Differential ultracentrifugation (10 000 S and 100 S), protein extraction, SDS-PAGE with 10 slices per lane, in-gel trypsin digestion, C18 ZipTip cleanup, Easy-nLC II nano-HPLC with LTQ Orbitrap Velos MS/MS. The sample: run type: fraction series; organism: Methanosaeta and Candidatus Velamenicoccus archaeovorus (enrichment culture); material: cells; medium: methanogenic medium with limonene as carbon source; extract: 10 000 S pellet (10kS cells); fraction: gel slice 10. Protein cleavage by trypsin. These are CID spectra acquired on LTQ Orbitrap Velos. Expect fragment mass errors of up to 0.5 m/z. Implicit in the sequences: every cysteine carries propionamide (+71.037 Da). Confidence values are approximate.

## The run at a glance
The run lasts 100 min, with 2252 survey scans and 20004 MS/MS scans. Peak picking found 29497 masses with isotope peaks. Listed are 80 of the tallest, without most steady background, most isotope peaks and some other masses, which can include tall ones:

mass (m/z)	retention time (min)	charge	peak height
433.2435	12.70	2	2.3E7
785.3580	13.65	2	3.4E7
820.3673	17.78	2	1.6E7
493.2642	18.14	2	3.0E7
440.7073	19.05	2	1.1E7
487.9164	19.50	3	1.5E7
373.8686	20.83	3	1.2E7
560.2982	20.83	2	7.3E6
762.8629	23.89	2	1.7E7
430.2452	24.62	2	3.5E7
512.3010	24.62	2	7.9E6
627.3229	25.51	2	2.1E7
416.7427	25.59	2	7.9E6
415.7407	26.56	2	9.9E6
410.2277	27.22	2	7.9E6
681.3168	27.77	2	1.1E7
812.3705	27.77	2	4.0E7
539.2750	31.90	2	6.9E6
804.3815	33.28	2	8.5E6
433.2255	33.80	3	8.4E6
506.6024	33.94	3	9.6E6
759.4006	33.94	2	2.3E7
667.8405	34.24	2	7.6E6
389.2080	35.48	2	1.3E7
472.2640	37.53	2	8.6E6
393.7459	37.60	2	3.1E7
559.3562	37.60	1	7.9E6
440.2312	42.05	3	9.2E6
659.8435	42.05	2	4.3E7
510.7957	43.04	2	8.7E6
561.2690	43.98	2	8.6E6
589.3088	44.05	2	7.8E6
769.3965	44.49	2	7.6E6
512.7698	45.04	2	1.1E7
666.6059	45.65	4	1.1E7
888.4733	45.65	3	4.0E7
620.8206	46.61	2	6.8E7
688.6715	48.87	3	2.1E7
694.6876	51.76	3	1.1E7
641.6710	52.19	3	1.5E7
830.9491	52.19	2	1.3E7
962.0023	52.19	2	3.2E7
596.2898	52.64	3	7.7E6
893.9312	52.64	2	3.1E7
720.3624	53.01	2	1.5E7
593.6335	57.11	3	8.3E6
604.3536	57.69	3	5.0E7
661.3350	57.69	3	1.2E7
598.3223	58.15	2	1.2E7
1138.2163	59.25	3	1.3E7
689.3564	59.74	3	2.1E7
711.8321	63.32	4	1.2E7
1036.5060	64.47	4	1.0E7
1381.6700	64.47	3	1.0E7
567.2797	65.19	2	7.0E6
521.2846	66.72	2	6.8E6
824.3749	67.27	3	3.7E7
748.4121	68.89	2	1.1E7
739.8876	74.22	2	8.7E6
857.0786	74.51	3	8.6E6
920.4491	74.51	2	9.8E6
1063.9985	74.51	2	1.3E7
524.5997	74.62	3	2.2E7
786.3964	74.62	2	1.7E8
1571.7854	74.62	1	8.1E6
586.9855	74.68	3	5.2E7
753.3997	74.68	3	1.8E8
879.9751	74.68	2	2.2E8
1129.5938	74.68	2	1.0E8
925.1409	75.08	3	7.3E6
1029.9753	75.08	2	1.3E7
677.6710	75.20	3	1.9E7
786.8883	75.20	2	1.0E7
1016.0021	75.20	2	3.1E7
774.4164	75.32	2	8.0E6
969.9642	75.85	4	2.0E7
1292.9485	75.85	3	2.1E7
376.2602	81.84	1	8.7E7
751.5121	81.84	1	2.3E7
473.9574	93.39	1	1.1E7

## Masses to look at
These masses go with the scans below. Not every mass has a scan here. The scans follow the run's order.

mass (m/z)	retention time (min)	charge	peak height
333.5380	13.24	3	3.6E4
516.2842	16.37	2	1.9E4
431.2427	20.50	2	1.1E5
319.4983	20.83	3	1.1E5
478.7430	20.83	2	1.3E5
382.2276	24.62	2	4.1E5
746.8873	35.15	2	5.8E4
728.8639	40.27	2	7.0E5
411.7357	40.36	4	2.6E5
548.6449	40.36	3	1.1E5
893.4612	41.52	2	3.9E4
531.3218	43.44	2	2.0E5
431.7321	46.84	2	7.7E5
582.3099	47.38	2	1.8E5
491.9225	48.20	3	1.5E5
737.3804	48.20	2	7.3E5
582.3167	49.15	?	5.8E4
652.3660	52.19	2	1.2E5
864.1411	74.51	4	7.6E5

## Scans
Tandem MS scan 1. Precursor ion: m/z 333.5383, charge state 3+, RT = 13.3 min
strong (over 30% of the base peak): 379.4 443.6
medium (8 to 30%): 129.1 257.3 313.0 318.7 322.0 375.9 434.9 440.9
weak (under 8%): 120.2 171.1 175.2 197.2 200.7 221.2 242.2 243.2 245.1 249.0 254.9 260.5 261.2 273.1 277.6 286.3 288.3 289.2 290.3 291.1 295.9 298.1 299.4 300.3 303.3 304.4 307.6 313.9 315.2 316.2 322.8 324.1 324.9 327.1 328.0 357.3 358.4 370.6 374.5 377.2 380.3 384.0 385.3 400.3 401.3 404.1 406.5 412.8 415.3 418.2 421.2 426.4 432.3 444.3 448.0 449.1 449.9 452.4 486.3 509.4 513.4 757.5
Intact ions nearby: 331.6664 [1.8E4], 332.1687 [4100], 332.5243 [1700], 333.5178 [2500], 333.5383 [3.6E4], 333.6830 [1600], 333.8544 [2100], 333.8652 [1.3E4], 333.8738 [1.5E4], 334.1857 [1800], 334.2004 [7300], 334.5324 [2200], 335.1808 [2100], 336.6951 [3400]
Best hit: IKDELPKR - secure, 99%
Marked peaks: [(400.3, "y3+ +PKR"), (257.3, "y4++ +L"), (322.0, "y5++ +E"), (379.4, "y6++ +D"), (443.6, "y7++ +K"), (242.2, "b2+ +IK"), (357.3, "b3+ +D"), (486.3, "b4+ +E"), (412.8, "b7++ +LPK"), (286.3, "y2-NH3+"), (313.0, "y5-H2O++"), (358.4, "b3+ isotope"), (401.3, "y3+ isotope")]

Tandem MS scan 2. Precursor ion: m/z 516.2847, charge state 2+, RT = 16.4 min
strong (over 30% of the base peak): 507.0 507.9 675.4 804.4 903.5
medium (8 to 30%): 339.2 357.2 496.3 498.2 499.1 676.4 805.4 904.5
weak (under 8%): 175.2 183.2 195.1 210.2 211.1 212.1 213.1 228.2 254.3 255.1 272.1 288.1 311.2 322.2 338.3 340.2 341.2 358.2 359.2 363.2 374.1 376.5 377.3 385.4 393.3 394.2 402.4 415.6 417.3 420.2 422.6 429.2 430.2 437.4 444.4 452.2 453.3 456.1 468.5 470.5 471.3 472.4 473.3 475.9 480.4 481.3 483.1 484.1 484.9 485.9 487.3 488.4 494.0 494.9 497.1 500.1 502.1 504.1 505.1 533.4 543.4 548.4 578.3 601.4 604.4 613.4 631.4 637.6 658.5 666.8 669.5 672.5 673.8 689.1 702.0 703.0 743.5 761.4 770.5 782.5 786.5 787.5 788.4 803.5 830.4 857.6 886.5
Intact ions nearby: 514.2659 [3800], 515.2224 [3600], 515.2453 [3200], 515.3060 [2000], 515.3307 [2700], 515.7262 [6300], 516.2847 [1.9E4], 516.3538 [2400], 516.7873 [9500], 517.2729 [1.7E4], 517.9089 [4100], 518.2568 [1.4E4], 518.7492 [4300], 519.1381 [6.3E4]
Best hit: KVEPGQAFR - probable, 95%
Marked peaks: [(175.2, "y1+ +R"), (322.2, "y2+ +F"), (393.3, "y3+ +A"), (578.3, "y5+ +GQ"), (675.4, "y6+ +P"), (804.4, "y7+ +E"), (903.5, "y8+ +V"), (228.2, "b2+ +KV"), (357.2, "b3+ +E"), (786.5, "y7-H2O+"), (210.2, "b2-H2O+"), (211.1, "b2-NH3+"), (339.2, "b3-H2O+"), (507.0, "p-H2O++"), (358.2, "b3+ isotope"), (676.4, "y6+ isotope"), (805.4, "y7+ isotope"), (904.5, "y8+ isotope")]

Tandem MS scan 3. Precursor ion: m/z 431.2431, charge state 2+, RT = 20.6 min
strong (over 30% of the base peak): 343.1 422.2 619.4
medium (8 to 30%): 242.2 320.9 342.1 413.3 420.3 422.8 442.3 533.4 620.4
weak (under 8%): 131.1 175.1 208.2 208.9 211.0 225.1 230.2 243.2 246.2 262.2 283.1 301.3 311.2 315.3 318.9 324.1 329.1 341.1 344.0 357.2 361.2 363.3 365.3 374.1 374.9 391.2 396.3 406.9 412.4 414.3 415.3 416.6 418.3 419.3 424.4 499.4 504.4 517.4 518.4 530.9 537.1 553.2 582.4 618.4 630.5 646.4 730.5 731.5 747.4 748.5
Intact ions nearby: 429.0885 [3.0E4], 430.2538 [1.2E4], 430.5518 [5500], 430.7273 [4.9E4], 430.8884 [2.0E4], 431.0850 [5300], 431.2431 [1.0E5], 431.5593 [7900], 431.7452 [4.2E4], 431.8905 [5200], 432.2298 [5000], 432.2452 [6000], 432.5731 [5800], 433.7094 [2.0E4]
Best hit: GGTILGTSR - probable, 95%
Marked peaks: [(363.3, "y3+ +TSR"), (420.3, "y4+ +G"), (533.4, "y5+ +L"), (646.4, "y6+ +I"), (747.4, "y7+ +T"), (329.1, "b4+"), (442.3, "b5+ +L"), (499.4, "b6+ +G"), (311.2, "b4-H2O+"), (424.4, "b5-H2O+"), (422.2, "p-H2O++"), (748.5, "y7+ isotope")]

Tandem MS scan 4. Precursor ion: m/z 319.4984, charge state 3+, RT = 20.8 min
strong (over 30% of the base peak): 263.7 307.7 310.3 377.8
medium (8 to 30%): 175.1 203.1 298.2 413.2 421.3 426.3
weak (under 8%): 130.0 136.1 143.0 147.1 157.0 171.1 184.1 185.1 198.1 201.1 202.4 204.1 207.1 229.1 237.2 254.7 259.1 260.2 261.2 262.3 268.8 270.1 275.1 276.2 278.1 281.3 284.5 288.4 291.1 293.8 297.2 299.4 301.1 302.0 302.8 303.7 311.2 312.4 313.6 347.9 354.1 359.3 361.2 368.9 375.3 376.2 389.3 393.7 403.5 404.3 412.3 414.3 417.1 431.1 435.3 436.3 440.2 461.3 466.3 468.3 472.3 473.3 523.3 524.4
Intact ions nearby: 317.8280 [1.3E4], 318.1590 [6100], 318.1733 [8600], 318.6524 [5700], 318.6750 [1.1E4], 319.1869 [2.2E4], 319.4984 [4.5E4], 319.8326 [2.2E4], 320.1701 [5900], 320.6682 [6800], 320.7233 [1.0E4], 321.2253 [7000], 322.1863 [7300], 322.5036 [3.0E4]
Best hit: DSLDIHTR - secure, 99%
Marked peaks: [(175.1, "y1+ +R"), (276.2, "y2+ +T"), (413.2, "y3+ +H"), (263.7, "y4++ +I"), (377.8, "y6++ +LD"), (421.3, "y7++ +S"), (203.1, "b2+ +DS"), (431.1, "b4+ +LD"), (298.2, "b3-H2O+"), (414.3, "y3+ isotope")]

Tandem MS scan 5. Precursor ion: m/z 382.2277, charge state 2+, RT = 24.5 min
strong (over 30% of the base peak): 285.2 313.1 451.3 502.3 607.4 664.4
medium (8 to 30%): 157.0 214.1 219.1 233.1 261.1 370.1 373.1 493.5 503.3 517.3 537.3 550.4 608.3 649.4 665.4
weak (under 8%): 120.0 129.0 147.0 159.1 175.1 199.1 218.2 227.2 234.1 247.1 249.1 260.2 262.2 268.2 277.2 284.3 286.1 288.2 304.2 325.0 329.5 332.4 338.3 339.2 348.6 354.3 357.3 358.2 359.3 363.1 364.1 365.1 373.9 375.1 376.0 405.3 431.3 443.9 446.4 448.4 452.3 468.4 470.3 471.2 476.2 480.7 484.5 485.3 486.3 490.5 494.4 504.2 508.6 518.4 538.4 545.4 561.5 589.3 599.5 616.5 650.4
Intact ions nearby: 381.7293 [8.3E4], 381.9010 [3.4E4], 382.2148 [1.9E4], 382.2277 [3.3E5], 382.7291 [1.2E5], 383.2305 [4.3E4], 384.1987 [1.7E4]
Best hit: VGGVYLR - probable, 95%
Marked peaks: [(175.1, "y1+ +R"), (288.2, "y2+ +L"), (451.3, "y3+ +Y"), (550.4, "y4+ +V"), (607.4, "y5+ +G"), (304.2, "y5++"), (664.4, "y6+ +G"), (157.0, "b2+ +VG"), (214.1, "b3+ +G"), (313.1, "b4+ +V"), (476.2, "b5+ +Y"), (589.3, "b6+ +L"), (129.0, "a2+"), (373.1, "p-H2O++"), (452.3, "y3+ isotope"), (608.3, "y5+ isotope"), (665.4, "y6+ isotope")]

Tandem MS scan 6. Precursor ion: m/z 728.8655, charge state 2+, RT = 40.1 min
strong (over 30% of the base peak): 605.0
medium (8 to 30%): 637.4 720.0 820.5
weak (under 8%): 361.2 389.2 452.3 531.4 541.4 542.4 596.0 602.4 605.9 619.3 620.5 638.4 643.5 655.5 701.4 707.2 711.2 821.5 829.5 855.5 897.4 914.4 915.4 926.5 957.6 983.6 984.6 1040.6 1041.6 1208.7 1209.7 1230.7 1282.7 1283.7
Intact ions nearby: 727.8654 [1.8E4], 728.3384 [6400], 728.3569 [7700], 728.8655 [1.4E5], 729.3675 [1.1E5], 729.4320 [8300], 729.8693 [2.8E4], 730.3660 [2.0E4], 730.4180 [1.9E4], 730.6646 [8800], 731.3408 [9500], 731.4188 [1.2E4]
Best hit: none found

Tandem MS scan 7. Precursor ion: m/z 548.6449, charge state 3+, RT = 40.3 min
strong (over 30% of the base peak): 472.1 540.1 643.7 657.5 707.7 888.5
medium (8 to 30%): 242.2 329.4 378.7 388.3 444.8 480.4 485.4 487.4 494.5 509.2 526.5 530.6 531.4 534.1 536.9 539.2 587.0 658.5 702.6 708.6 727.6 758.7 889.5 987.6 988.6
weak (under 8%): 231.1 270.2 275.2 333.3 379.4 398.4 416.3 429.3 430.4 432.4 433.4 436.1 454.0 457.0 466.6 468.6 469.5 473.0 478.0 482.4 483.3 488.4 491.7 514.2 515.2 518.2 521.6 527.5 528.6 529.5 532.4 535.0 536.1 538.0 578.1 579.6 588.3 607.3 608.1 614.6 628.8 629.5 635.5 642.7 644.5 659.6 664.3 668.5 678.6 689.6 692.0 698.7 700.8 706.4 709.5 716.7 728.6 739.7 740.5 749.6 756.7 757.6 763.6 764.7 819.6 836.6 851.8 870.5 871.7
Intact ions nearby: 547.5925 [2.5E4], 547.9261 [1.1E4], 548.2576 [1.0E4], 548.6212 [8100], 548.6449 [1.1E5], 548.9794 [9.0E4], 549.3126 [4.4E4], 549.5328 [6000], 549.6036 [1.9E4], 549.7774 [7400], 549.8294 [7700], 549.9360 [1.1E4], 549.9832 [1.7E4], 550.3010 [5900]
Best hit: TEKLDDADVIGVIKK - secure, 99%
Marked peaks: [(275.2, "y2+ +KK"), (388.3, "y3+ +I"), (487.4, "y4+ +V"), (657.5, "y6+ +IG"), (329.4, "y6++"), (756.7, "y7+ +V"), (871.7, "y8+ +D"), (472.1, "y9++ +A"), (587.0, "y11++ +DD"), (643.7, "y12++ +L"), (707.7, "y13++ +K"), (231.1, "b2+ +TE"), (702.6, "b6+"), (888.5, "b8+ +AD"), (444.8, "b8++"), (987.6, "b9+ +V"), (494.5, "b9++"), (526.5, "y5-H2O+"), (485.4, "b9-H2O++"), (488.4, "y4+ isotope"), (658.5, "y6+ isotope"), (889.5, "b8+ isotope"), (988.6, "b9+ isotope")]

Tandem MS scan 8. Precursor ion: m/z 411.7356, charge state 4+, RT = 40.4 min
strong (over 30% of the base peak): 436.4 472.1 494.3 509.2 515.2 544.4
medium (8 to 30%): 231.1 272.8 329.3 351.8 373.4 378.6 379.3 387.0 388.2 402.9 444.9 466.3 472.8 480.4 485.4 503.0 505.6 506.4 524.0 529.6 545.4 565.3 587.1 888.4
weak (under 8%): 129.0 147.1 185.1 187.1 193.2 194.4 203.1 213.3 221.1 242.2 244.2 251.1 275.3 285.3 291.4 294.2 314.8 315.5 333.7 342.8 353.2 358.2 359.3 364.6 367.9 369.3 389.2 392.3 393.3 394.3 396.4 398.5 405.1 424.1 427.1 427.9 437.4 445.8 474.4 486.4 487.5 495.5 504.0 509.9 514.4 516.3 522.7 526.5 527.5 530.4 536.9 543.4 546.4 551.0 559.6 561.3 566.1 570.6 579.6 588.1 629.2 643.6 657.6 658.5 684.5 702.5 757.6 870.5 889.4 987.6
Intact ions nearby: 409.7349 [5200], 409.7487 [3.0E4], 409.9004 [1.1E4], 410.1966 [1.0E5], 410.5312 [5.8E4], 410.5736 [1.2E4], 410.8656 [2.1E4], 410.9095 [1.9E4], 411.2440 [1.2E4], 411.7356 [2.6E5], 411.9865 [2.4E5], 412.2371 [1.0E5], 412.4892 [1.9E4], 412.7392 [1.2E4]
Same neutral mass as scan 7, at another charge and at about the same time. The peaks in common include scan 7's b2+, b8+, b8++, b9++, y2+, y3+ and y6++.
Best hit: TEKLDDADVIGVIKK - secure, 99%
Marked peaks: [(147.1, "y1+ +K"), (275.3, "y2+ +K"), (388.2, "y3+ +I"), (544.4, "y5+ +GV"), (272.8, "y5++"), (329.3, "y6++ +I"), (436.4, "y8++ +DV"), (529.6, "y10++ +DA"), (515.2, "y14+++"), (231.1, "b2+ +TE"), (351.8, "b6++"), (387.0, "b7++ +A"), (888.4, "b8+ +D"), (444.9, "b8++"), (494.3, "b9++ +V"), (509.2, "y14-H2O+++"), (485.4, "b9-H2O++"), (203.1, "a2+"), (587.1, "y11++ or b5+"), (389.2, "y3+ isotope"), (545.4, "y5+ isotope"), (889.4, "b8+ isotope")]

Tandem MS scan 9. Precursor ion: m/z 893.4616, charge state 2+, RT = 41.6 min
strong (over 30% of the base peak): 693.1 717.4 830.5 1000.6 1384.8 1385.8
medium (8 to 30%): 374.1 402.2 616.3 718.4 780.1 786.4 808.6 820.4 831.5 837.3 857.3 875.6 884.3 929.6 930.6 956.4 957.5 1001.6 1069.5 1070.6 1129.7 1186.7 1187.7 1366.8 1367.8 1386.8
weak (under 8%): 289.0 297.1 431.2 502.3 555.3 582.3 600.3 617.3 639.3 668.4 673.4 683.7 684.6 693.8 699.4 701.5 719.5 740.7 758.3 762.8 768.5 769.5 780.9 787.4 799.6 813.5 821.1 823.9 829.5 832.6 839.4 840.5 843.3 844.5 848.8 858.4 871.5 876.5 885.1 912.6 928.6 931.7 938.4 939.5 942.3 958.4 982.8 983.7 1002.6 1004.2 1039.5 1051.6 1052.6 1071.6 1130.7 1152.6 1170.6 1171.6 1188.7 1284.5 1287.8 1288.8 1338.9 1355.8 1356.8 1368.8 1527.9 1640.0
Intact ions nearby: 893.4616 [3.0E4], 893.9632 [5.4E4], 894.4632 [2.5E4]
Best hit: IGGCPTGEAVITNAGNLK - secure, 99%
Marked peaks: [(431.2, "y4+"), (502.3, "y5+ +A"), (616.3, "y6+ +N"), (717.4, "y7+ +T"), (830.5, "y8+ +I"), (929.6, "y9+ +V"), (1000.6, "y10+ +A"), (1129.7, "y11+ +E"), (1186.7, "y12+ +G"), (1287.8, "y13+ +T"), (1384.8, "y14+ +P"), (693.1, "y14++"), (780.1, "y15++ +C"), (808.6, "y16++ +G"), (837.3, "y17++ +G"), (402.2, "b4+"), (600.3, "b6+ +PT"), (786.4, "b8+ +GE"), (857.3, "b9+ +A"), (956.4, "b10+ +V"), (1069.5, "b11+ +I"), (1170.6, "b12+ +T"), (1355.8, "b14+ +NA"), (699.4, "y7-H2O+"), (813.5, "y8-NH3+"), (1366.8, "y14-H2O+"), (582.3, "b6-H2O+"), (639.3, "b7-H2O+"), (768.5, "b8-H2O+"), (839.4, "b9-H2O+"), (938.4, "b10-H2O+"), (1051.6, "b11-H2O+"), (1152.6, "b12-H2O+"), (758.3, "a8+"), (374.1, "y3+ or a4+"), (884.3, "p-H2O++"), (617.3, "y6+ isotope"), (718.4, "y7+ isotope"), (769.5, "b8-H2O+ isotope"), (787.4, "b8+ isotope"), (831.5, "y8+ isotope"), (840.5, "b9-H2O+ isotope"), (858.4, "b9+ isotope"), (930.6, "y9+ isotope"), (939.5, "b10-H2O+ isotope"), (957.5, "b10+ isotope"), (1001.6, "y10+ isotope"), (1052.6, "b11-H2O+ isotope"), (1070.6, "b11+ isotope"), (1130.7, "y11+ isotope"), (1187.7, "y12+ isotope"), (1288.8, "y13+ isotope"), (1385.8, "y14+ isotope")]

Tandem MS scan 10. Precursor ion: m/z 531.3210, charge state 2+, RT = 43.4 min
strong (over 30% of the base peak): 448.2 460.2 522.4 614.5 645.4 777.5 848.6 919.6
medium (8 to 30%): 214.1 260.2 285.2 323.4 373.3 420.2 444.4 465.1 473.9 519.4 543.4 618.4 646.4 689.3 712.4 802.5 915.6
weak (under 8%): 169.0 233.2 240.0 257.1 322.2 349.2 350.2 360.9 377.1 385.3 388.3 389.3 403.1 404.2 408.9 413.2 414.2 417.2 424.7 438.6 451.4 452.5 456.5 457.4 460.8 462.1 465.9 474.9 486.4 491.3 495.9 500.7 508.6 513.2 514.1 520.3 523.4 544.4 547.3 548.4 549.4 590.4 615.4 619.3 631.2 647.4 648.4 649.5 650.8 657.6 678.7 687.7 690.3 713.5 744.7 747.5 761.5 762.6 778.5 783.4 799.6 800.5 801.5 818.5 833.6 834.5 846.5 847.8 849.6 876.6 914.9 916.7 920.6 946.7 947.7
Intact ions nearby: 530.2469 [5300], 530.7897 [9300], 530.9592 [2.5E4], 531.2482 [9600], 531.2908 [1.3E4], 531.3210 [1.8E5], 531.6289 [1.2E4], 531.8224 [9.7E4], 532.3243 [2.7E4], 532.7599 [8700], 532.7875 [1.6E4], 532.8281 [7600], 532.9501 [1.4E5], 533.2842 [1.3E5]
Best hit: AAAAYAVALIK - secure, 99%
Marked peaks: [(260.2, "y2+ +IK"), (373.3, "y3+ +L"), (444.4, "y4+ +A"), (543.4, "y5+ +V"), (614.5, "y6+ +A"), (777.5, "y7+ +Y"), (848.6, "y8+ +A"), (919.6, "y9+ +A"), (460.2, "y9++"), (214.1, "b3+ +AAA"), (285.2, "b4+ +A"), (448.2, "b5+ +Y"), (519.4, "b6+ +A"), (618.4, "b7+ +V"), (689.3, "b8+ +A"), (802.5, "b9+ +L"), (915.6, "b10+ +I"), (257.1, "a4+"), (491.3, "a6+"), (590.4, "a7+"), (522.4, "p-H2O++"), (520.3, "b6+ isotope"), (544.4, "y5+ isotope"), (615.4, "y6+ isotope"), (619.3, "b7+ isotope"), (690.3, "b8+ isotope"), (778.5, "y7+ isotope"), (849.6, "y8+ isotope"), (916.7, "b10+ isotope"), (920.6, "y9+ isotope")]

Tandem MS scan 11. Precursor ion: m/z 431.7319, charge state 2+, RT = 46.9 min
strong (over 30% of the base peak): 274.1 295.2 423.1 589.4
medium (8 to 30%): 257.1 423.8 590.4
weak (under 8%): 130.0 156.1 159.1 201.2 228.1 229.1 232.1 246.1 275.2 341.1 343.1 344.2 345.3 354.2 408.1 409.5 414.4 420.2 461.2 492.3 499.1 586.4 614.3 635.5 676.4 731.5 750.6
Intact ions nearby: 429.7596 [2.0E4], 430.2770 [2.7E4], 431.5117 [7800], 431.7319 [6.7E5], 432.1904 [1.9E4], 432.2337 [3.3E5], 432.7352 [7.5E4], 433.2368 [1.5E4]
Best hit: WSPFIGR - secure, 99%
Marked peaks: [(232.1, "y2+ +GR"), (345.3, "y3+ +I"), (492.3, "y4+ +F"), (589.4, "y5+ +P"), (295.2, "y5++"), (676.4, "y6+ +S"), (274.1, "b2+ +WS"), (257.1, "b2-NH3+"), (246.1, "a2+"), (343.1, "a3+"), (423.1, "p-H2O++"), (590.4, "y5+ isotope")]

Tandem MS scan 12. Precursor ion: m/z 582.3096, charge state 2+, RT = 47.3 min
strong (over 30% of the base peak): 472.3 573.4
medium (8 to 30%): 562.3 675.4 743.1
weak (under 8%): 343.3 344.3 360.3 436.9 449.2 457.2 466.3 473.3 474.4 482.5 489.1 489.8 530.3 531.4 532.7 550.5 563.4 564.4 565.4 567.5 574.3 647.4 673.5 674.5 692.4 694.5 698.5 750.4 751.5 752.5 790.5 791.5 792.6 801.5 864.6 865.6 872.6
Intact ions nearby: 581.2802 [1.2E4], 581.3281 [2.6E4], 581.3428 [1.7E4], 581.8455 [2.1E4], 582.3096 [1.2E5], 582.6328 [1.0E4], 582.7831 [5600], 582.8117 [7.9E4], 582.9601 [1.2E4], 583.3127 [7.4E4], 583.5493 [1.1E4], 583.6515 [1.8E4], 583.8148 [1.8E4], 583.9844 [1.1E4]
Best hit: QYCLIPIDK - uncertain, 55%
Marked peaks: [(472.3, "y4+"), (698.5, "y6+ +LI"), (872.6, "y7+ +C"), (436.9, "y7++"), (692.4, "b5+"), (449.2, "b3-NH3+"), (562.3, "b4-NH3+"), (674.5, "b5-H2O+"), (675.4, "b5-NH3+"), (573.4, "p-H2O++"), (473.3, "y4+ isotope"), (563.4, "b4-NH3+ isotope")]

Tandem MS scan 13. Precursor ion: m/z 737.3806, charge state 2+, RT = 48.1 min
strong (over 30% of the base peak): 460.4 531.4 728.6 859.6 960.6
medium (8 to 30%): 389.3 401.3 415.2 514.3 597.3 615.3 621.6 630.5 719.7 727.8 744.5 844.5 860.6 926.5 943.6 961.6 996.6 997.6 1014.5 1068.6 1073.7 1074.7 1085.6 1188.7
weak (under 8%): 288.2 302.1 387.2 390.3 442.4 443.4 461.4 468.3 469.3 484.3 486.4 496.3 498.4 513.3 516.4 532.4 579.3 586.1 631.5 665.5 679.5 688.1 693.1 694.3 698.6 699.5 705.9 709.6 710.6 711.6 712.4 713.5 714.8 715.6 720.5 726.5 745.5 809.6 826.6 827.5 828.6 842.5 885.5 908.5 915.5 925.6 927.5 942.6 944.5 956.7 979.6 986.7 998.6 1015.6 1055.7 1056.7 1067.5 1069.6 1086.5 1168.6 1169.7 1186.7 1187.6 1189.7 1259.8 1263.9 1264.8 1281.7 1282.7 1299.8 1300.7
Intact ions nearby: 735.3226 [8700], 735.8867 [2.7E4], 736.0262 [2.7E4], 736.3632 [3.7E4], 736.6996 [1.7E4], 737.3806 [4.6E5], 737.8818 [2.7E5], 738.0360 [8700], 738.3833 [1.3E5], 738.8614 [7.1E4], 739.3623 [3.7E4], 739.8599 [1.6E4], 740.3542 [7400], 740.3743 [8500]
Best hit: VDADLTDNVAATIR - secure, 99%
Marked peaks: [(288.2, "y2+ +IR"), (389.3, "y3+ +T"), (460.4, "y4+ +A"), (531.4, "y5+ +A"), (630.5, "y6+ +V"), (744.5, "y7+ +N"), (859.6, "y8+ +D"), (960.6, "y9+ +T"), (1073.7, "y10+ +L"), (1188.7, "y11+ +D"), (1259.8, "y12+ +A"), (401.3, "b4+"), (514.3, "b5+ +L"), (615.3, "b6+ +T"), (844.5, "b8+ +DN"), (943.6, "b9+ +V"), (1014.5, "b10+ +A"), (1085.6, "b11+ +A"), (1186.7, "b12+ +T"), (1299.8, "b13+ +I"), (442.4, "y4-H2O+"), (726.5, "y7-H2O+"), (842.5, "y8-NH3+"), (942.6, "y9-H2O+"), (1055.7, "y10-H2O+"), (621.6, "y12-H2O++"), (496.3, "b5-H2O+"), (597.3, "b6-H2O+"), (712.4, "b7-H2O+"), (827.5, "b8-NH3+"), (925.6, "b9-H2O+"), (926.5, "b9-NH3+"), (996.6, "b10-H2O+"), (997.6, "b10-NH3+"), (1068.6, "b11-NH3+"), (1168.6, "b12-H2O+"), (1281.7, "b13-H2O+"), (486.4, "a5+"), (915.5, "a9+"), (728.6, "p-H2O++"), (390.3, "y3+ isotope"), (461.4, "y4+ isotope"), (532.4, "y5+ isotope"), (631.5, "y6+ isotope"), (713.5, "b7-H2O+ isotope"), (860.6, "y8+ isotope"), (927.5, "b9-NH3+ isotope"), (944.5, "b9+ isotope"), (961.6, "y9+ isotope"), (998.6, "b10-NH3+ isotope"), (1015.6, "b10+ isotope"), (1069.6, "b11-NH3+ isotope"), (1074.7, "y10+ isotope"), (1086.5, "b11+ isotope"), (1187.6, "b12+ isotope"), (1189.7, "y11+ isotope"), (1300.7, "b13+ isotope")]

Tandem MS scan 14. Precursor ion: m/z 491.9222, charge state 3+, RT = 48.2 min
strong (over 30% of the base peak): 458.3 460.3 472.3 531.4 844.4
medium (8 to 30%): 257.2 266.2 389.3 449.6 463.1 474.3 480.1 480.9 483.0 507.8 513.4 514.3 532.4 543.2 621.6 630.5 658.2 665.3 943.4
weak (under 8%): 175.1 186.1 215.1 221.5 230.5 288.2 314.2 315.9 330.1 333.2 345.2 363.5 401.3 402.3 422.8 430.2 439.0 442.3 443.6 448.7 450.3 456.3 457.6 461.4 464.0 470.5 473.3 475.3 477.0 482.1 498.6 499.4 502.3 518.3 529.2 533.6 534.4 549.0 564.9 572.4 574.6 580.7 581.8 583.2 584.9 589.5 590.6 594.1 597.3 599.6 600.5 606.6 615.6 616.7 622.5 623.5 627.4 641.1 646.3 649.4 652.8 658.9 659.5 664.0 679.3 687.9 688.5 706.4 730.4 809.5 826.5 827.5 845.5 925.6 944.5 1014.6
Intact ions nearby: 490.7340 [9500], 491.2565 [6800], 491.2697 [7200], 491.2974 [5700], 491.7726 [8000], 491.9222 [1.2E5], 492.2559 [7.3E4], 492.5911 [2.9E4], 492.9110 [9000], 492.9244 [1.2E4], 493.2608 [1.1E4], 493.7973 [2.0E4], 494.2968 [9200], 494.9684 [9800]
The same neutral mass as scan 13, at another charge and at about the same time. Shared peaks include that scan's b4+, b5+, b8+, b9+, y2+, y3+, y4+ and y5+.
Best hit: VDADLTDNVAATIR - secure, 99%
Marked peaks: [(175.1, "y1+ +R"), (288.2, "y2+ +I"), (389.3, "y3+ +T"), (460.3, "y4+ +A"), (531.4, "y5+ +A"), (266.2, "y5++"), (480.9, "y9++"), (687.9, "y13++"), (215.1, "b2+ +VD"), (401.3, "b4+ +AD"), (514.3, "b5+ +L"), (730.4, "b7+ +TD"), (844.4, "b8+ +N"), (943.4, "b9+ +V"), (472.3, "b9++"), (507.8, "b10++ +A"), (543.2, "b11++ +A"), (442.3, "y4-H2O+"), (513.4, "y5-H2O+"), (621.6, "y12-H2O++"), (597.3, "b6-H2O+"), (630.5, "y6+ or y12++"), (461.4, "y4+ isotope"), (532.4, "y5+ isotope"), (845.5, "b8+ isotope"), (944.5, "b9+ isotope")]

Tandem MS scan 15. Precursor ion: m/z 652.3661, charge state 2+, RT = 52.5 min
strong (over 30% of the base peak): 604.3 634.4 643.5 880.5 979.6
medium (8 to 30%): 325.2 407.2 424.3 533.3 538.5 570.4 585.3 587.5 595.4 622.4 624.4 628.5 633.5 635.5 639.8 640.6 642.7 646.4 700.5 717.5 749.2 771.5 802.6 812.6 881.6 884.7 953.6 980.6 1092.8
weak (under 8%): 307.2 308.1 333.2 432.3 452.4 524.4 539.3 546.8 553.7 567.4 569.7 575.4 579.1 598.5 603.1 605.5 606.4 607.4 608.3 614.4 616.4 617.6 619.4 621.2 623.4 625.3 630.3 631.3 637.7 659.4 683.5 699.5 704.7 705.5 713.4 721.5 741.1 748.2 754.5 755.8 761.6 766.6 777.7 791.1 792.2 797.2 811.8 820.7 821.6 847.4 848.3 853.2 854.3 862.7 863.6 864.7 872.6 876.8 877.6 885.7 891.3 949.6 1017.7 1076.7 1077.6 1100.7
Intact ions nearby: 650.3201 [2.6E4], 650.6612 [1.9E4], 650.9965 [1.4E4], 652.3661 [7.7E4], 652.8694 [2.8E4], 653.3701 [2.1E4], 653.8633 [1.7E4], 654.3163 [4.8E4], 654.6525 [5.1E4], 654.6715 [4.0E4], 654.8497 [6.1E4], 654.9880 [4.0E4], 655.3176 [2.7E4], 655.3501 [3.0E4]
Best hit: NPIVYLATVEGK - secure, 99%
Marked peaks: [(333.2, "y3+ +EGK"), (432.3, "y4+ +V"), (533.3, "y5+ +T"), (604.3, "y6+ +A"), (717.5, "y7+ +L"), (880.5, "y8+ +Y"), (979.6, "y9+ +V"), (1092.8, "y10+ +I"), (595.4, "y11++ +P"), (325.2, "b3+ +NPI"), (424.3, "b4+ +V"), (587.5, "b5+ +Y"), (700.5, "b6+ +L"), (771.5, "b7+ +A"), (872.6, "b8+ +T"), (1100.7, "b10+ +VE"), (699.5, "y7-H2O+"), (307.2, "b3-H2O+"), (407.2, "b4-NH3+"), (570.4, "b5-NH3+"), (683.5, "b6-NH3+"), (754.5, "b7-NH3+"), (953.6, "b9-H2O+"), (643.5, "p-H2O++"), (605.5, "y6+ isotope"), (881.6, "y8+ isotope"), (980.6, "y9+ isotope")]

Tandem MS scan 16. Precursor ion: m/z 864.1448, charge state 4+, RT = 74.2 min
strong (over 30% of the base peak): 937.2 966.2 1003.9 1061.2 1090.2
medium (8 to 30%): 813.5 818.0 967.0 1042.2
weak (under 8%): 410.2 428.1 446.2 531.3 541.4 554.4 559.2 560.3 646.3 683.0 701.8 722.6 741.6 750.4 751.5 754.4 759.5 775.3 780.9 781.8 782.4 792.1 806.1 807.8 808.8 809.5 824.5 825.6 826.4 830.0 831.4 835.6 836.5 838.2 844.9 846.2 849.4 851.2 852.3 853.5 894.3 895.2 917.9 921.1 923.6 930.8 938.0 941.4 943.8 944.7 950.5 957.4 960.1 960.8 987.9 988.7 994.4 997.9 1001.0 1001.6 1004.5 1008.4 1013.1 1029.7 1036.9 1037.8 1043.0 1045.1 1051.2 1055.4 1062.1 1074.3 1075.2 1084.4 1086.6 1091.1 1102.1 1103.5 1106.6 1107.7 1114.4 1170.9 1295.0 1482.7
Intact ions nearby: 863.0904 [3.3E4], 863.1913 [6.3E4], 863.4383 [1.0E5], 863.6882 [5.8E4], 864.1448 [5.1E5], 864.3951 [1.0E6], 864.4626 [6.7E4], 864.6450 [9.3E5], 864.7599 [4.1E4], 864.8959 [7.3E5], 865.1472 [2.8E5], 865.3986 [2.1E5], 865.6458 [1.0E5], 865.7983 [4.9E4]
Best hit: DASGDISGYTFHMADVATDNYDREFSLGLASK - secure, 99%
Marked peaks: [(750.4, "y13++"), (894.3, "y16++ +ATD"), (943.8, "y17++ +V"), (1102.1, "y20++ +MAD"), (1170.9, "y21++ +H"), (780.9, "y21+++"), (830.0, "y22+++ +F"), (917.9, "y24+++ +YT"), (937.2, "y25+++ +G"), (966.2, "y26+++ +S"), (1003.9, "y27+++ +I"), (1042.2, "y28+++ +D"), (1061.2, "y29+++ +G"), (1090.2, "y30+++ +S"), (559.2, "b6+"), (560.3, "b6+ isotope")]

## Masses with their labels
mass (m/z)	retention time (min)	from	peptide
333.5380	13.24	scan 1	IKDELPKR
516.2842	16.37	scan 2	KVEPGQAFR
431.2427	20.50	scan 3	GGTILGTSR
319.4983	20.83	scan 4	DSLDIHTR
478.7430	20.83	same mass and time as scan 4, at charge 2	DSLDIHTR
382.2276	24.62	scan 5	VGGVYLR
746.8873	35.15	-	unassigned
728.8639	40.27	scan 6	unassigned
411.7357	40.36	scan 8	TEKLDDADVIGVIKK
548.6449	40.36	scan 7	TEKLDDADVIGVIKK
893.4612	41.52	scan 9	IGGCPTGEAVITNAGNLK
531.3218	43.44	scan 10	AAAAYAVALIK
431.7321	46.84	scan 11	WSPFIGR
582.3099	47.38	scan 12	QYCLIPIDK (uncertain)
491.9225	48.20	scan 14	VDADLTDNVAATIR
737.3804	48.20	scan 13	VDADLTDNVAATIR
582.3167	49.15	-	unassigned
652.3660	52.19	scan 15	NPIVYLATVEGK
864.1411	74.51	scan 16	DASGDISGYTFHMADVATDNYDREFSLGLASK